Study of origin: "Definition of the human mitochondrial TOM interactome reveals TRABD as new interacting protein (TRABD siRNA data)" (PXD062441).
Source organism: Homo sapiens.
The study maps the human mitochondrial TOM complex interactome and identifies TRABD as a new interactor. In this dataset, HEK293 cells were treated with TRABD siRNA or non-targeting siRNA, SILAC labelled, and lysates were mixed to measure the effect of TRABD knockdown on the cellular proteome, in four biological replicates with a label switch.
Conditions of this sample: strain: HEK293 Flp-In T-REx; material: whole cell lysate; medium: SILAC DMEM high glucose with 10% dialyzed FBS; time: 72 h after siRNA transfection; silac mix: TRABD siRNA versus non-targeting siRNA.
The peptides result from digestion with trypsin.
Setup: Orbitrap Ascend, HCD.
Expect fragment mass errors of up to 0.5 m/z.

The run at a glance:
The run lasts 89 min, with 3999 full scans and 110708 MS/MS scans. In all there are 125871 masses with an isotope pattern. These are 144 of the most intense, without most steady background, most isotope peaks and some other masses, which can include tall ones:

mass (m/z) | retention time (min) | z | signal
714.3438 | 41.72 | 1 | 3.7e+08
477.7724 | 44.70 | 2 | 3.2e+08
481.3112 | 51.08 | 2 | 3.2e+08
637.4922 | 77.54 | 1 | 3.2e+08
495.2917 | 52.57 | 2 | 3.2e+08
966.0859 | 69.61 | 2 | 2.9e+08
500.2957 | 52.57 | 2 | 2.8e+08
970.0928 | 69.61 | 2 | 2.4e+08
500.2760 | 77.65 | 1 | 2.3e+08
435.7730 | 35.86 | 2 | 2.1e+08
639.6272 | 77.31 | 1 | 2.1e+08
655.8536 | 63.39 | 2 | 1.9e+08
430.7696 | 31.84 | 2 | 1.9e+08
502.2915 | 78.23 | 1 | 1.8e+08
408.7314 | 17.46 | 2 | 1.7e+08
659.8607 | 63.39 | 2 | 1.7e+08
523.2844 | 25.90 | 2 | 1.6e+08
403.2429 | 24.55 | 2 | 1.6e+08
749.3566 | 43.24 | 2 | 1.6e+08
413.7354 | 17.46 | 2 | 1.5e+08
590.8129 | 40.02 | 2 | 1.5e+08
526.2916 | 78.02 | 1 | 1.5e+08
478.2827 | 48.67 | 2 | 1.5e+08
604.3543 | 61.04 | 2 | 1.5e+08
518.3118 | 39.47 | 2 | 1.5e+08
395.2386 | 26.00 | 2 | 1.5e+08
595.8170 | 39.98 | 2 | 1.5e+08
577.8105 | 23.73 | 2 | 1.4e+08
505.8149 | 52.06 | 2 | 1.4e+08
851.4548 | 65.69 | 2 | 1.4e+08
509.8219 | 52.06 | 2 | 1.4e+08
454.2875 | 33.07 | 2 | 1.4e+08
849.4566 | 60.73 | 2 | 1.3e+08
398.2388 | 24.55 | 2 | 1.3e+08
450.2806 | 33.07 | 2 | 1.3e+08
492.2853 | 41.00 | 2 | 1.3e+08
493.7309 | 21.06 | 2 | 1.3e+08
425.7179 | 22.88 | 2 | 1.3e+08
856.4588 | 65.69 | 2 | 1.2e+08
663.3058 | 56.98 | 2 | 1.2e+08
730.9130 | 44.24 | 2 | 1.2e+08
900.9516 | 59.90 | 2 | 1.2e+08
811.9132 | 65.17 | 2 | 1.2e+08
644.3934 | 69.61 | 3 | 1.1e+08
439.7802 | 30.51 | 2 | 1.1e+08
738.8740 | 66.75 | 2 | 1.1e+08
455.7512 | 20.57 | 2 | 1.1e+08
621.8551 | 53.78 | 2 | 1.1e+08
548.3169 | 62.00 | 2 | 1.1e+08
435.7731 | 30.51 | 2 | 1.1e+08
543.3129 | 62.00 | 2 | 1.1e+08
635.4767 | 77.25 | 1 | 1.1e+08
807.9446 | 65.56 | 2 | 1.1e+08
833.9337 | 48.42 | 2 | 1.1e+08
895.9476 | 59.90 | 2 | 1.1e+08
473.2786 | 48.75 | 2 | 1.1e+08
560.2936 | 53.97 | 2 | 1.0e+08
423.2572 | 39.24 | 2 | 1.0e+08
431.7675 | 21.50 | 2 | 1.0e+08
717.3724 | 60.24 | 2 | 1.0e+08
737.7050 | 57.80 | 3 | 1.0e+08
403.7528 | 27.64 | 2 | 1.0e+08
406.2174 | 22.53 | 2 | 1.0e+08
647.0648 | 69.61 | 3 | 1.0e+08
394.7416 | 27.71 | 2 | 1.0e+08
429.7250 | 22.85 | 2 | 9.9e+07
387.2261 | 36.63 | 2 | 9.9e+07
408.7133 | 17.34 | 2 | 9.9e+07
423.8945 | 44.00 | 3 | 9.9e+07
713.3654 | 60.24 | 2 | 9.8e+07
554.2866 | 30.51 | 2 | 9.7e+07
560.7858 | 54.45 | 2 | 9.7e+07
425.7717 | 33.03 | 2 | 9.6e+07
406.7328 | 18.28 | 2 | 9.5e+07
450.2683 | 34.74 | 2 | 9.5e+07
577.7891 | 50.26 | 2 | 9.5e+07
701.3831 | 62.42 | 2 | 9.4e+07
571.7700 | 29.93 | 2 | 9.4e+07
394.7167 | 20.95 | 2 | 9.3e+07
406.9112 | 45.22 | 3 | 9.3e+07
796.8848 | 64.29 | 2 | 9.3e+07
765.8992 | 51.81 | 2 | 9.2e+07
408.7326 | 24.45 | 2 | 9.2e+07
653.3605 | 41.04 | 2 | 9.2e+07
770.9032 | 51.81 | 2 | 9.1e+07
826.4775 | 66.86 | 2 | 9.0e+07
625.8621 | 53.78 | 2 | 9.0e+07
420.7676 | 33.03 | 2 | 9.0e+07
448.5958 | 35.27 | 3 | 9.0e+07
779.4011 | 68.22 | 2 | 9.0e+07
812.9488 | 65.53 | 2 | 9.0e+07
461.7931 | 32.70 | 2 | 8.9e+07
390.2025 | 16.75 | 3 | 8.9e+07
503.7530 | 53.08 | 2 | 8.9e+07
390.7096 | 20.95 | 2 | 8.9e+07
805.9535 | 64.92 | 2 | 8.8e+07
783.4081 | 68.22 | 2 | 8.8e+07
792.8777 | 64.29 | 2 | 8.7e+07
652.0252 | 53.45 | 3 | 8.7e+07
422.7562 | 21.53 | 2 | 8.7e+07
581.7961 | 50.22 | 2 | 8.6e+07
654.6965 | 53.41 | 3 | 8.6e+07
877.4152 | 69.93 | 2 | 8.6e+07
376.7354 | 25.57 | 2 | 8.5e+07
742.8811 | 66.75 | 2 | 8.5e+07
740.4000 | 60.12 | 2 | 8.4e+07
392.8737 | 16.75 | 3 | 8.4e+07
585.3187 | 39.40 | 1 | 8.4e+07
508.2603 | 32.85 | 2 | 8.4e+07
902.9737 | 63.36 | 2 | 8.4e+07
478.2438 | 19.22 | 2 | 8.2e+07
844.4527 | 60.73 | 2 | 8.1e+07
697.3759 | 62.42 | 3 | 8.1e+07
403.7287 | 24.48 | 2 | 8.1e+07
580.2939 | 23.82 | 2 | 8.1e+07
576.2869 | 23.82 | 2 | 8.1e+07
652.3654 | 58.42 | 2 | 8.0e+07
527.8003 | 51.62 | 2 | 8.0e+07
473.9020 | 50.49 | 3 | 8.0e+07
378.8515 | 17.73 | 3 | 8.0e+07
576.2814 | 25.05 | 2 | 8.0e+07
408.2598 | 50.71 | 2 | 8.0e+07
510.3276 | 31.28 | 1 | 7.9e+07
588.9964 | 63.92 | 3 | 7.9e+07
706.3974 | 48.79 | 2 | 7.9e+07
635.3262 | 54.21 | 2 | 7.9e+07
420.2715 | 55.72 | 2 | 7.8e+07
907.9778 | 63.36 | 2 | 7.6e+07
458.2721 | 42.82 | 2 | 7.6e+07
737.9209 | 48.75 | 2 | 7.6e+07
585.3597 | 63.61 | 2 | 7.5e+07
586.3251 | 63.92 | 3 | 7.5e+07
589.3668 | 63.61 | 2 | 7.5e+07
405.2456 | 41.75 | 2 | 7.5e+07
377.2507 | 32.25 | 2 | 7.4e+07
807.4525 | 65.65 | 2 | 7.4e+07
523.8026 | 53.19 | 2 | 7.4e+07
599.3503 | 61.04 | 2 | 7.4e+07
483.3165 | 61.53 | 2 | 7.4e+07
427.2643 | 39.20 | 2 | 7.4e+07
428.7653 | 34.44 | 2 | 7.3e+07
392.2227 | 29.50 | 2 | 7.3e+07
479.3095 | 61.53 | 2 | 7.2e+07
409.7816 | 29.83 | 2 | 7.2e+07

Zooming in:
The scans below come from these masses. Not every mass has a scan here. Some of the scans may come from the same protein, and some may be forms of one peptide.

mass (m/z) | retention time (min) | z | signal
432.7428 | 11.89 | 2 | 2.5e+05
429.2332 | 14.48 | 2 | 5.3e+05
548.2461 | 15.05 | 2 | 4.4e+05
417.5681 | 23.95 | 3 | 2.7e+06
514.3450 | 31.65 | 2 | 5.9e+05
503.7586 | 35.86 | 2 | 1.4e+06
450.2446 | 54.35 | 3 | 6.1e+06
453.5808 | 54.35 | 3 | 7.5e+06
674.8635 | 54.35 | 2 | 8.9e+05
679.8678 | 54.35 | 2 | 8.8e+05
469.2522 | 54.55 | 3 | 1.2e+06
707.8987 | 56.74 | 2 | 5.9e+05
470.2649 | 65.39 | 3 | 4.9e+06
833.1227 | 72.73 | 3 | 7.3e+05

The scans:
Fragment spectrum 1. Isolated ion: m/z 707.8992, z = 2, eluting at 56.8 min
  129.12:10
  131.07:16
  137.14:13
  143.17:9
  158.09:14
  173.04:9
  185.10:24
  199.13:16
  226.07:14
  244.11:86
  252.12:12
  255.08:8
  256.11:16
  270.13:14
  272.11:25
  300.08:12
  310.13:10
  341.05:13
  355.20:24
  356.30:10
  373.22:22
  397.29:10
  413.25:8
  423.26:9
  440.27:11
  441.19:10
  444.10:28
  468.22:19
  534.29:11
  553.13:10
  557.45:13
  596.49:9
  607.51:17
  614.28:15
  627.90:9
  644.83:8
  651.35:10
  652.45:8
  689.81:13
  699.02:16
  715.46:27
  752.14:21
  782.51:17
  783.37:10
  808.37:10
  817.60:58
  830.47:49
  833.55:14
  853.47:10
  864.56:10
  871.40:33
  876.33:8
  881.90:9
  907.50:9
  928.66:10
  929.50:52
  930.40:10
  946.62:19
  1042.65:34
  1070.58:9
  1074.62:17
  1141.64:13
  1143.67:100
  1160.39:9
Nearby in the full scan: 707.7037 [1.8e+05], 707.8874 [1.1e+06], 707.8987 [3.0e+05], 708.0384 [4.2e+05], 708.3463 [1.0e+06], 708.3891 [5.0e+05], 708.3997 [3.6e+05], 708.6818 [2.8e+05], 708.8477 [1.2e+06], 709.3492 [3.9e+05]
Suggested sequence: NPEQEPIPIVLR[Label:13C(6)15N(4)] 0.95
From: Rho GTPase-activating protein 1 (ARHGAP1, Q07960)
Annotation: y1 +R[Label:13C(6)15N(4)] 185.10; y3 +VL 397.29; y5 +PI 607.51; y7 +PI 817.60; y8 +E 946.62; y9 +Q 1074.62; b3 +NPE 341.05; b7 808.37; prec-H2O 2+ 699.02

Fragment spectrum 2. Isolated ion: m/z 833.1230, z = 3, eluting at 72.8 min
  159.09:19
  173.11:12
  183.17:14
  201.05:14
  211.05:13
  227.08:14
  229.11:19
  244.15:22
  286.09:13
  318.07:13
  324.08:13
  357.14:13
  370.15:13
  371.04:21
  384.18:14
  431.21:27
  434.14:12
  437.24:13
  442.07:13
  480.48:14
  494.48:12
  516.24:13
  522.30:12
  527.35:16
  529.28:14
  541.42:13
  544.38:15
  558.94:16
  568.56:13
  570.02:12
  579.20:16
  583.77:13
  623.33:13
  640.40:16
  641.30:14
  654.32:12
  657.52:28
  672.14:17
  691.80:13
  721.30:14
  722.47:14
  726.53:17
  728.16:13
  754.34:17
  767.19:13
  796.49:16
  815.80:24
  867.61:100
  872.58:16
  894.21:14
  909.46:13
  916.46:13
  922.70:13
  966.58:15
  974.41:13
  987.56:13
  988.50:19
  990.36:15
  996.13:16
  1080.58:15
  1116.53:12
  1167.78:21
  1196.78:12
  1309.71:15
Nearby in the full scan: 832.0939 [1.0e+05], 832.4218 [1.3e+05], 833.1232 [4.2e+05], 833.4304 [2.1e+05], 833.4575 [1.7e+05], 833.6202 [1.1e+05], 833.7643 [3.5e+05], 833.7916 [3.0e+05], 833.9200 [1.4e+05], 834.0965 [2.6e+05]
Suggested sequence: VELNALMTDETISNVPILILGNK 0.99
From: Small COPII coat GTPase SAR1A (SAR1A, Q9NR31)
Annotation: y3 +GNK 318.07; y4 +L 431.21; y5 +I 544.38; y6 +L 657.52; y8 +PI 867.61; y9 +V 966.58; y10 +N 1080.58; y11 +S 1167.78; y13 2+ +TI 691.80; b2 +VE 229.11; b5 +LNA 527.35; b6 +L 640.40; b8 +MT 872.58; b9 +D 987.56; b10 +E 1116.53; y2-NH3 244.15; b6-NH3 623.33

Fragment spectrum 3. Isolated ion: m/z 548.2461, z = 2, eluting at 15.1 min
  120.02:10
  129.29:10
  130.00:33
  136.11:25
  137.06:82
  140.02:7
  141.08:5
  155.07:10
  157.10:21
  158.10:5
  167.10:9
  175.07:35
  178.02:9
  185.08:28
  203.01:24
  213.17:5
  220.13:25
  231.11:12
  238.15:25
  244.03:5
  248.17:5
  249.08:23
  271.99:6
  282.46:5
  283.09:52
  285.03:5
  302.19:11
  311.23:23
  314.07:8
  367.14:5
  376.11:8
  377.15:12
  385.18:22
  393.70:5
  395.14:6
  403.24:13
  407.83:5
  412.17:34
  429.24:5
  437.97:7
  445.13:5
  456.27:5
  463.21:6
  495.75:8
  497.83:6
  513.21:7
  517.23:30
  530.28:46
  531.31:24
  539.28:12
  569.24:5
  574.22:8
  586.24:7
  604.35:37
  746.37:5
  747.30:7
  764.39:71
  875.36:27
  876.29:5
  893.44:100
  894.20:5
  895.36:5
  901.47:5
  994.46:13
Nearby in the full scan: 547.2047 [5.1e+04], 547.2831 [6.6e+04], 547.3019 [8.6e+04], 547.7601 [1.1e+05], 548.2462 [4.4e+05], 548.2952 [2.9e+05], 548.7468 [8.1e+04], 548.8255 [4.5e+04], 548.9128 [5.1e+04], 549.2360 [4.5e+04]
Suggested sequence: TTEC[Carbamidomethyl]SNTFK[Label:13C(6)15N(2)] 0.99
From: WD40 repeat-containing protein SMU1 (SMU1, Q2TAY7)
Annotation: y1 +K[Label:13C(6)15N(2)] 155.07; y2 +F 302.19; y3 +T 403.24; y4 +N 517.23; y5 +S 604.35; y6 +C[Carbamidomethyl] 764.39; y7 +E 893.44; y8 +T 994.46; y8 2+ 497.83; b2 +TT 203.01; y1-H2O 137.06; y3-H2O 385.18; y5-H2O 586.24; y6-H2O 746.37; y6-NH3 747.30; y7-H2O 875.36; b2-H2O 185.08; b3-H2O 314.07; a2 175.07; prec-H2O 2+ 539.28; imm. F 120.02

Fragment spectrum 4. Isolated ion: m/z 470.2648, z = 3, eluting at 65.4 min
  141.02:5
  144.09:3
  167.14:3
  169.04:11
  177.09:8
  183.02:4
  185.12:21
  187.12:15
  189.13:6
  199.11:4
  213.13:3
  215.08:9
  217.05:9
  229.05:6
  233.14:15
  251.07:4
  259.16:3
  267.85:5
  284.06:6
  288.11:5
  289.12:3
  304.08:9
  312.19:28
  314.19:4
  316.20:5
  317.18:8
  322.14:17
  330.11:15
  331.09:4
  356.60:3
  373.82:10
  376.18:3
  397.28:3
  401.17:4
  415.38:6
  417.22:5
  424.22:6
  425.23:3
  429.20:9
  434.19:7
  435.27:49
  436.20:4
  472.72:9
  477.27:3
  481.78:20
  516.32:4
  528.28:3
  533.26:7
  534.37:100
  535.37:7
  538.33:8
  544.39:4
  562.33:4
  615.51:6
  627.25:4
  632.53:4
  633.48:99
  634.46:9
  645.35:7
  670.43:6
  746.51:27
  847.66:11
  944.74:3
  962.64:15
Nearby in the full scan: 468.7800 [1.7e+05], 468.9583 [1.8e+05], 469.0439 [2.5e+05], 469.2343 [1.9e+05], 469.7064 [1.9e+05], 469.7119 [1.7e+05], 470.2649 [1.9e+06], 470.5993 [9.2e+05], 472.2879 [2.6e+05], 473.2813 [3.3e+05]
Suggested sequence: EGFLDTLVVLHR[Label:13C(6)15N(4)] 0.99
From: Cyclin-dependent kinase inhibitor 2A (CDKN2A, P42771) (or a close relative)
Annotation: y1 +R[Label:13C(6)15N(4)] 185.12; y2 +H 322.14; y3 +L 435.27; y4 +V 534.37; y5 +V 633.48; y6 +L 746.51; y6 2+ 373.82; y7 +T 847.66; y7 2+ 424.22; y8 +D 962.64; y8 2+ 481.78; y9 2+ +L 538.33; b2 +EG 187.12; b5 +FLD 562.33; y1-H2O 167.14; y4-H2O 516.32; b2-H2O 169.04; b3-H2O 316.20; b4-H2O 429.20; b6-H2O 645.35; y3 isotope 436.20; y5 isotope 634.46

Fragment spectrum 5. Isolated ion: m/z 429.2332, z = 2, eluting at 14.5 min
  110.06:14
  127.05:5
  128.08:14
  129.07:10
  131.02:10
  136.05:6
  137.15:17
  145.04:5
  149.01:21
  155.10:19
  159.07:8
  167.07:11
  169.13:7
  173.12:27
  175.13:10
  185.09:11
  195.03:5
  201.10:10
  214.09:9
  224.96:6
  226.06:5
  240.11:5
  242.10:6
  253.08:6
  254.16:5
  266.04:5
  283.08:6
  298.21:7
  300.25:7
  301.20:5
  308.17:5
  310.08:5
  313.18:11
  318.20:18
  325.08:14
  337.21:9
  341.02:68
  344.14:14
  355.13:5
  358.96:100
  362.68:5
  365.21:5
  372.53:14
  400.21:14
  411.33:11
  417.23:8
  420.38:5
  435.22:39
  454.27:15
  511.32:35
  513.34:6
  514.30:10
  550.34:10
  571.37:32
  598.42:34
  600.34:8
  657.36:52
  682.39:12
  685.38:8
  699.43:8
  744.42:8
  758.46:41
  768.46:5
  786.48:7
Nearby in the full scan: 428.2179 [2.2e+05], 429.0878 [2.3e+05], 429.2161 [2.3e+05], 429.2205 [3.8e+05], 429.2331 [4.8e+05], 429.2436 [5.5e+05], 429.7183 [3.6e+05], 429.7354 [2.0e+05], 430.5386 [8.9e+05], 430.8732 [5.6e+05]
Suggested sequence: ASQGPVYK[Label:13C(6)15N(2)] 0.99
From: Calcium-regulated heat-stable protein 1 (CARHSP1, Q9Y2V2)
Annotation: y1 +K[Label:13C(6)15N(2)] 155.10; y2 +Y 318.20; y3 +V 417.23; y4 +P 514.30; y5 +G 571.37; y6 +Q 699.43; y7 +S 786.48; b2 +AS 159.07; b4 +QG 344.14; y1-H2O 137.15; y2-H2O 300.25; y3-NH3 400.21; y6-NH3 682.39; y7-H2O 768.46; b7-H2O 685.38; a2 131.02; prec-H2O 2+ 420.38; imm. Y 136.05

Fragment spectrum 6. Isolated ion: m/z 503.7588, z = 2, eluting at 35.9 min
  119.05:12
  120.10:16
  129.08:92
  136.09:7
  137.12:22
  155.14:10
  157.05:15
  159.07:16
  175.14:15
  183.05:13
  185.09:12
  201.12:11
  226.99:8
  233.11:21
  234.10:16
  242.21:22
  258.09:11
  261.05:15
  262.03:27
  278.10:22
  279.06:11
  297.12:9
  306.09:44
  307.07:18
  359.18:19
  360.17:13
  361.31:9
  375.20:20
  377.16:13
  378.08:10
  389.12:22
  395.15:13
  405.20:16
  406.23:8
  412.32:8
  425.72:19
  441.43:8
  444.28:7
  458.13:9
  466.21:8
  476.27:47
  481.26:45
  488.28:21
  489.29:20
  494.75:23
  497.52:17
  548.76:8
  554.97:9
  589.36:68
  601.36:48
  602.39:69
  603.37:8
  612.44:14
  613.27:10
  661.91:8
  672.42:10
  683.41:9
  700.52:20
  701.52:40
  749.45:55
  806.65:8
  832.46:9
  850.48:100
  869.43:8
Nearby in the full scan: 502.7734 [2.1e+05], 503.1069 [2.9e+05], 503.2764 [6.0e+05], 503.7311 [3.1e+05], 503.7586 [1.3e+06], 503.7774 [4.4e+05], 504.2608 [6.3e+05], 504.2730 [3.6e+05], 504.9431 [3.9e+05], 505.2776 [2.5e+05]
Suggested sequence: GVTC[Carbamidomethyl]LSFSK[Label:13C(6)15N(2)] 0.99
From: WD40 repeat-containing protein SMU1 (SMU1, Q2TAY7)
Annotation: y1 +K[Label:13C(6)15N(2)] 155.14; y2 +S 242.21; y3 +F 389.12; y4 +S 476.27; y5 +L 589.36; y6 +C[Carbamidomethyl] 749.45; y6 2+ 375.20; y7 +T 850.48; y7 2+ 425.72; b2 +GV 157.05; b3 +T 258.09; y1-H2O 137.12; y7-H2O 832.46; y8-H2O 2+ 466.21; a2 129.08; prec-H2O 2+ 494.75; imm. F 120.10

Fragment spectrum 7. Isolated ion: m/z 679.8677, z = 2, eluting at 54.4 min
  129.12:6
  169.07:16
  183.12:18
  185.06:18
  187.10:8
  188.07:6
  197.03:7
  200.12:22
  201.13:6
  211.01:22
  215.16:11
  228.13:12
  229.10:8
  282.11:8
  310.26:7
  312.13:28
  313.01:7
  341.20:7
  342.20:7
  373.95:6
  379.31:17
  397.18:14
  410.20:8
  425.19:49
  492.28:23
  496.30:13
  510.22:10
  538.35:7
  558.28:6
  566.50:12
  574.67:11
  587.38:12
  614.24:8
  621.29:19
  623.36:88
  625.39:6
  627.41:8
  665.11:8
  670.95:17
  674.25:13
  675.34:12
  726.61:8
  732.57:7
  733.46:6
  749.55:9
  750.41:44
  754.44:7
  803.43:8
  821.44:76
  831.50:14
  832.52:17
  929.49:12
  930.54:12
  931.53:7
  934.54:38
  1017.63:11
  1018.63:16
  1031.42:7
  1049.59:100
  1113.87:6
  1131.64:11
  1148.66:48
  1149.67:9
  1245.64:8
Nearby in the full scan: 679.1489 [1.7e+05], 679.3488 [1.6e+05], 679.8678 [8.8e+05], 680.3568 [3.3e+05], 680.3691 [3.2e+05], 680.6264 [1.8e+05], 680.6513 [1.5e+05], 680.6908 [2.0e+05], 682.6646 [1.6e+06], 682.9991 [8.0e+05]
Suggested sequence: LPVDLAEELGHR[Label:13C(6)15N(4)] 0.99
From: Cyclin-dependent kinase inhibitor 2A (CDKN2A, P42771)
Annotation: y1 +R[Label:13C(6)15N(4)] 185.06; y3 +GH 379.31; y4 +L 492.28; y5 +E 621.29; y6 +E 750.41; y7 +A 821.44; y8 +L 934.54; y9 +D 1049.59; y10 +V 1148.66; y11 +P 1245.64; y11 2+ 623.36; b3 +LPV 310.26; b4 +D 425.19; b5 +L 538.35; y7-H2O 803.43; y9-H2O 1031.42; y10-NH3 1131.64; a2 183.12; a3 282.11; a4 397.18; prec-H2O 2+ 670.95; y10 isotope 1149.67

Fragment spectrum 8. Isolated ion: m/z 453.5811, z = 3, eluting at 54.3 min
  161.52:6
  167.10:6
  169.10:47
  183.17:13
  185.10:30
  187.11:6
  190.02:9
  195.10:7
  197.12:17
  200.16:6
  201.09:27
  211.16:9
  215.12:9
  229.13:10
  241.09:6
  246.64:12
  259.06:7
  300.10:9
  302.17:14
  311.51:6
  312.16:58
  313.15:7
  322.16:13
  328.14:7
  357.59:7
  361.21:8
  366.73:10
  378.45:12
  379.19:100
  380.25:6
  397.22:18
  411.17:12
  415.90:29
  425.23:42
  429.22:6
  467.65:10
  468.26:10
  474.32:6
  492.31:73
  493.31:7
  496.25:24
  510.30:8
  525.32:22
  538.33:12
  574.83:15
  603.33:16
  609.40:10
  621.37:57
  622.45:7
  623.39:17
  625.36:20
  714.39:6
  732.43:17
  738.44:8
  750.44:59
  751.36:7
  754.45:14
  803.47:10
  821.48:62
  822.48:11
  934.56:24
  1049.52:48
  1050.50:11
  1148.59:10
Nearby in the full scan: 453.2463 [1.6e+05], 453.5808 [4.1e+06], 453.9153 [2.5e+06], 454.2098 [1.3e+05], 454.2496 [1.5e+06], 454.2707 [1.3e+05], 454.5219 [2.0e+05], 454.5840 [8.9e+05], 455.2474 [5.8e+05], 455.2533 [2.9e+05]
The same neutral mass as scan 7, at another charge and at about the same time. Shared peaks include that scan's y4, y5, y6, y7, y8, y9, y10 and y11 2+.
Suggested sequence: LPVDLAEELGHR[Label:13C(6)15N(4)] 0.99
From: Cyclin-dependent kinase inhibitor 2A (CDKN2A, P42771)
Annotation: y1 +R[Label:13C(6)15N(4)] 185.10; y2 +H 322.16; y2 2+ 161.52; y3 +G 379.19; y3 2+ 190.02; y4 +L 492.31; y4 2+ 246.64; y5 +E 621.37; y6 +E 750.44; y7 +A 821.48; y7 2+ 411.17; y8 +L 934.56; y8 2+ 467.65; y8 3+ 312.16; y9 +D 1049.52; y9 2+ 525.32; y10 +V 1148.59; y10 2+ 574.83; y11 2+ +P 623.39; y11 3+ 415.90; b2 +LP 211.16; b4 +VD 425.23; b5 +L 538.33; b6 +A 609.40; b7 +E 738.44; y1-H2O 167.10; y4-H2O 474.32; y5-H2O 603.33; y6-H2O 2+ 366.73; a2 183.17; a4 397.22; y3 isotope 380.25; y4 isotope 493.31; y5 isotope 622.45; y6 isotope 751.36; y7 isotope 822.48; y9 isotope 1050.50

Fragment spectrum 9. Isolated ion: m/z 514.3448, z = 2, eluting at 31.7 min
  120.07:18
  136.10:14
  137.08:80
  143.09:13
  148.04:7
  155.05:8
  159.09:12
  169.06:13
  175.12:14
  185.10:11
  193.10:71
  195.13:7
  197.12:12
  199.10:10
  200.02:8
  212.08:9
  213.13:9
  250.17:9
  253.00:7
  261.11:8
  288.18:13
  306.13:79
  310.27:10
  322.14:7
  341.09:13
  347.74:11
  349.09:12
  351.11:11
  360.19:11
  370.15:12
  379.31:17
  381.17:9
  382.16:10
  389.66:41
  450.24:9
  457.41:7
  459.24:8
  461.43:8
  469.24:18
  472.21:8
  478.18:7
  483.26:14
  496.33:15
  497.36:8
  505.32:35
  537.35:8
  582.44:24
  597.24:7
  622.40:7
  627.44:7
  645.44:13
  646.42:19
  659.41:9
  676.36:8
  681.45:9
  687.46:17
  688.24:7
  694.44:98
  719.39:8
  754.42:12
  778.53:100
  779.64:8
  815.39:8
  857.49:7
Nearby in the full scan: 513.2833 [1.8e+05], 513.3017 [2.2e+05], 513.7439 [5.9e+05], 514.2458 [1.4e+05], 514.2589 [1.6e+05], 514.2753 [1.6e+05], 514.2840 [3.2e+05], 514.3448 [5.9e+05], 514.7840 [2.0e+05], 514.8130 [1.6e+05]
Suggested sequence: K[Label:13C(6)15N(2)]IPVLVQSK[Label:13C(6)15N(2)] 0.99
From: GTP-binding protein 1 (GTPBP1, O00178)
Annotation: y1 +K[Label:13C(6)15N(2)] 155.05; y3 +QS 370.15; y4 +V 469.24; y5 +L 582.44; y6 +V 681.45; y7 +P 778.53; y7 2+ 389.66; b2 +K[Label:13C(6)15N(2)]I 250.17; y1-H2O 137.08; prec-H2O 2+ 505.32; y7 isotope 779.64

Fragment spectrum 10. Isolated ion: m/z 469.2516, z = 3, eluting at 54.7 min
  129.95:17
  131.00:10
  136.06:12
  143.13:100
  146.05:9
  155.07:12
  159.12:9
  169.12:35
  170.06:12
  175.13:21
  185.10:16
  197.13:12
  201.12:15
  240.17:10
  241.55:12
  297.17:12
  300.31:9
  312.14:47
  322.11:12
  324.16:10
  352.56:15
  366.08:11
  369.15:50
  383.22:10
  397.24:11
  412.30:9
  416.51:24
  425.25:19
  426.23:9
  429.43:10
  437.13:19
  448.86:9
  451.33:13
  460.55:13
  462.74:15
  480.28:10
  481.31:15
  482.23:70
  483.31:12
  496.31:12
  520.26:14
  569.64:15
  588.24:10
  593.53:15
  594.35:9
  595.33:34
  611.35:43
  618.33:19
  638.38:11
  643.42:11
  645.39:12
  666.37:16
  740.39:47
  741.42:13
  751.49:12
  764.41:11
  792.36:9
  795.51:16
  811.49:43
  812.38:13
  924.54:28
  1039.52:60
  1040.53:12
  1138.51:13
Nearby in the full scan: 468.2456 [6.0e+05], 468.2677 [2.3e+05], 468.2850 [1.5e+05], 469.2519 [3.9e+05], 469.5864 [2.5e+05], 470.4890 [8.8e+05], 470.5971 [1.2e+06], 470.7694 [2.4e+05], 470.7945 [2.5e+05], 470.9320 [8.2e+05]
Suggested sequence: [Carbamidomethyl]-LPVDLAEELGHR 0.90
From: Cyclin-dependent kinase inhibitor 2A (CDKN2A, P42771)
Annotation: y1 +R 175.13; y2 +H 312.14; y3 +G 369.15; y3 2+ 185.10; y5 +EL 611.35; y6 +E 740.39; y7 +A 811.49; y9 +DL 1039.52; y9 2+ 520.26; y10 +V 1138.51; y11 2+ +P 618.33; b5 595.33; b6 +A 666.37; b7 +E 795.51; a1 143.13; a2 240.17; y8 2+ or b8 2+ 462.74; b4 or y4 482.23; y8 or b8 924.54; y6 isotope 741.42; y7 isotope 812.38; y9 isotope 1040.53

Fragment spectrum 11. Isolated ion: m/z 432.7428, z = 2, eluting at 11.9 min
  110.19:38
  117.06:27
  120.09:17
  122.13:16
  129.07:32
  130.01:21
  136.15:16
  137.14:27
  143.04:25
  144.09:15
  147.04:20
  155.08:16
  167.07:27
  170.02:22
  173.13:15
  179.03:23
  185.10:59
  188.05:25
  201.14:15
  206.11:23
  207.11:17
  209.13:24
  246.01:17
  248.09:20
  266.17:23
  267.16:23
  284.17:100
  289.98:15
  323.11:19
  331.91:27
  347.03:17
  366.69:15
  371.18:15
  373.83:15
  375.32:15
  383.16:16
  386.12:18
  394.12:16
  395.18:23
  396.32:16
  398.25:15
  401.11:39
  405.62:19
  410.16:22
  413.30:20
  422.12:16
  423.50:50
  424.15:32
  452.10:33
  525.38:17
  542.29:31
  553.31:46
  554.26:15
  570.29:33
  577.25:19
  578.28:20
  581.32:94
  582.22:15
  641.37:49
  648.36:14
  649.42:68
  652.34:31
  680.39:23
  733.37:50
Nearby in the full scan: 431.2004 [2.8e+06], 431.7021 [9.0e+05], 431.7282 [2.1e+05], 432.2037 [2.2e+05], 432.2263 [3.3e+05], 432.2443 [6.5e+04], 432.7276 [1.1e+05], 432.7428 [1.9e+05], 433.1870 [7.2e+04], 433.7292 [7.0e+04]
Suggested sequence: GR[Label:13C(6)15N(4)]VEEVR[Label:13C(6)15N(4)] 0.99
From: Cyclin-dependent kinase inhibitor 2A (CDKN2A, P42771)
Annotation: y1 +R[Label:13C(6)15N(4)] 185.10; y2 +V 284.17; y3 +E 413.30; y4 +E 542.29; y5 +V 641.37; b3 +GR[Label:13C(6)15N(4)]V 323.11; b4 +E 452.10; b5 +E 581.32; b6 +V 680.39; y1-H2O 167.07; y2-H2O 266.17; b2-H2O 206.11; y3-H2O or y6-H2O 2+ 395.18; prec-H2O 2+ 423.50; b5 isotope 582.22

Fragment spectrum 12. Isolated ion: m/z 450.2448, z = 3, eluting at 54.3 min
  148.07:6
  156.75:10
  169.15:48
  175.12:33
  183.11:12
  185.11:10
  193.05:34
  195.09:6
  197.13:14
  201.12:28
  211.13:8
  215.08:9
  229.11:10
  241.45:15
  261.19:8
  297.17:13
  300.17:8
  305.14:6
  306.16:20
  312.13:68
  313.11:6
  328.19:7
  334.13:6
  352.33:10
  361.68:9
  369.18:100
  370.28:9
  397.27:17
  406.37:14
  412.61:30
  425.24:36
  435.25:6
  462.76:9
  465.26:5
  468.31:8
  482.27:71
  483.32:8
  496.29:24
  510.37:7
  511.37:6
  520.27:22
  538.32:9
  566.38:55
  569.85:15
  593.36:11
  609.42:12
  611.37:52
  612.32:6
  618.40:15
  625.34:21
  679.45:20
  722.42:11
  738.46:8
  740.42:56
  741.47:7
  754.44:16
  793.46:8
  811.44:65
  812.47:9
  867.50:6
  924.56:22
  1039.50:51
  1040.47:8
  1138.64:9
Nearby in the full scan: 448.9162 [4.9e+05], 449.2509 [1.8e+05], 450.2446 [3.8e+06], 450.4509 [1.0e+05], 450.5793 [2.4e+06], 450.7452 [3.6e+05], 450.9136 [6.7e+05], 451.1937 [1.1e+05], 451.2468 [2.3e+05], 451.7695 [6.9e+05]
Relative to scan 10, this peptide measures about 57.02 Da lighter. Recurring here: that scan's y3, y3 2+, y5, y6, y7, y9, y10 and y11 2+. Moved by the same mass: that scan's b5 to 538.32, b7 to 738.46.
Suggested sequence: LPVDLAEELGHR 0.99
From: Cyclin-dependent kinase inhibitor 2A (CDKN2A, P42771)
Annotation: y1 +R 175.12; y2 +H 312.13; y2 2+ 156.75; y3 +G 369.18; y3 2+ 185.11; y4 +L 482.27; y5 +E 611.37; y5 2+ 306.16; y6 +E 740.42; y7 +A 811.44; y7 2+ 406.37; y8 +L 924.56; y8 2+ 462.76; y9 +D 1039.50; y10 +V 1138.64; y10 2+ 569.85; y11 2+ +P 618.40; y11 3+ 412.61; b2 +LP 211.13; b4 +VD 425.24; b5 +L 538.32; b6 2+ +A 305.14; b7 +E 738.46; b8 +E 867.50; y4-NH3 465.26; y5-H2O 593.36; y7-H2O 793.46; b2-H2O 193.05; a2 183.11; a4 or y7-H2O 2+ 397.27; y9 2+ or b5-H2O 520.27; b6 or y11-H2O 2+ 609.42; y3 isotope 370.28; y4 isotope 483.32; y5 isotope 612.32; y6 isotope 741.47; y7 isotope 812.47; y9 isotope 1040.47

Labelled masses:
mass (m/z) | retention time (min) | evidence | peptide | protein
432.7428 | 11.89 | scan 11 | GR[Label:13C(6)15N(4)]VEEVR[Label:13C(6)15N(4)] | CDKN2A
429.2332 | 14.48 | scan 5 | ASQGPVYK[Label:13C(6)15N(2)] | CARHSP1
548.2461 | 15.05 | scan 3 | TTEC[Carbamidomethyl]SNTFK[Label:13C(6)15N(2)] | SMU1
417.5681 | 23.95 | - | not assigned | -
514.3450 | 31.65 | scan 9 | K[Label:13C(6)15N(2)]IPVLVQSK[Label:13C(6)15N(2)] | GTPBP1
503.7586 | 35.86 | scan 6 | GVTC[Carbamidomethyl]LSFSK[Label:13C(6)15N(2)] | SMU1
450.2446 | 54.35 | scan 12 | LPVDLAEELGHR | CDKN2A
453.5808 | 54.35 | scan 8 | LPVDLAEELGHR[Label:13C(6)15N(4)] | CDKN2A
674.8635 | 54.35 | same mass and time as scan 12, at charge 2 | LPVDLAEELGHR | CDKN2A
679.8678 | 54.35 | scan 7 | LPVDLAEELGHR[Label:13C(6)15N(4)] | CDKN2A
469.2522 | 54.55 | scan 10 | [Carbamidomethyl]-LPVDLAEELGHR | CDKN2A
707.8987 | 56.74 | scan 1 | NPEQEPIPIVLR[Label:13C(6)15N(4)] | ARHGAP1
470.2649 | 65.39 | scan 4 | EGFLDTLVVLHR[Label:13C(6)15N(4)] | CDKN2A (or a close relative)
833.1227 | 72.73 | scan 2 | VELNALMTDETISNVPILILGNK | SAR1A

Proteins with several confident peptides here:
- Scans 3 and 6: 2 peptides of WD40 repeat-containing protein SMU1 (SMU1, Q2TAY7). These scans cover residues 309-317 and 380-388 of its 513 residues.
- Scans 4, 7, 8, 10, 11 and 12: 3 peptides of Cyclin-dependent kinase inhibitor 2A (CDKN2A, P42771). These scans cover residues 23-29, 88-99 and 113-124 of its 156 residues. 1 of the peptides could also come from a close relative.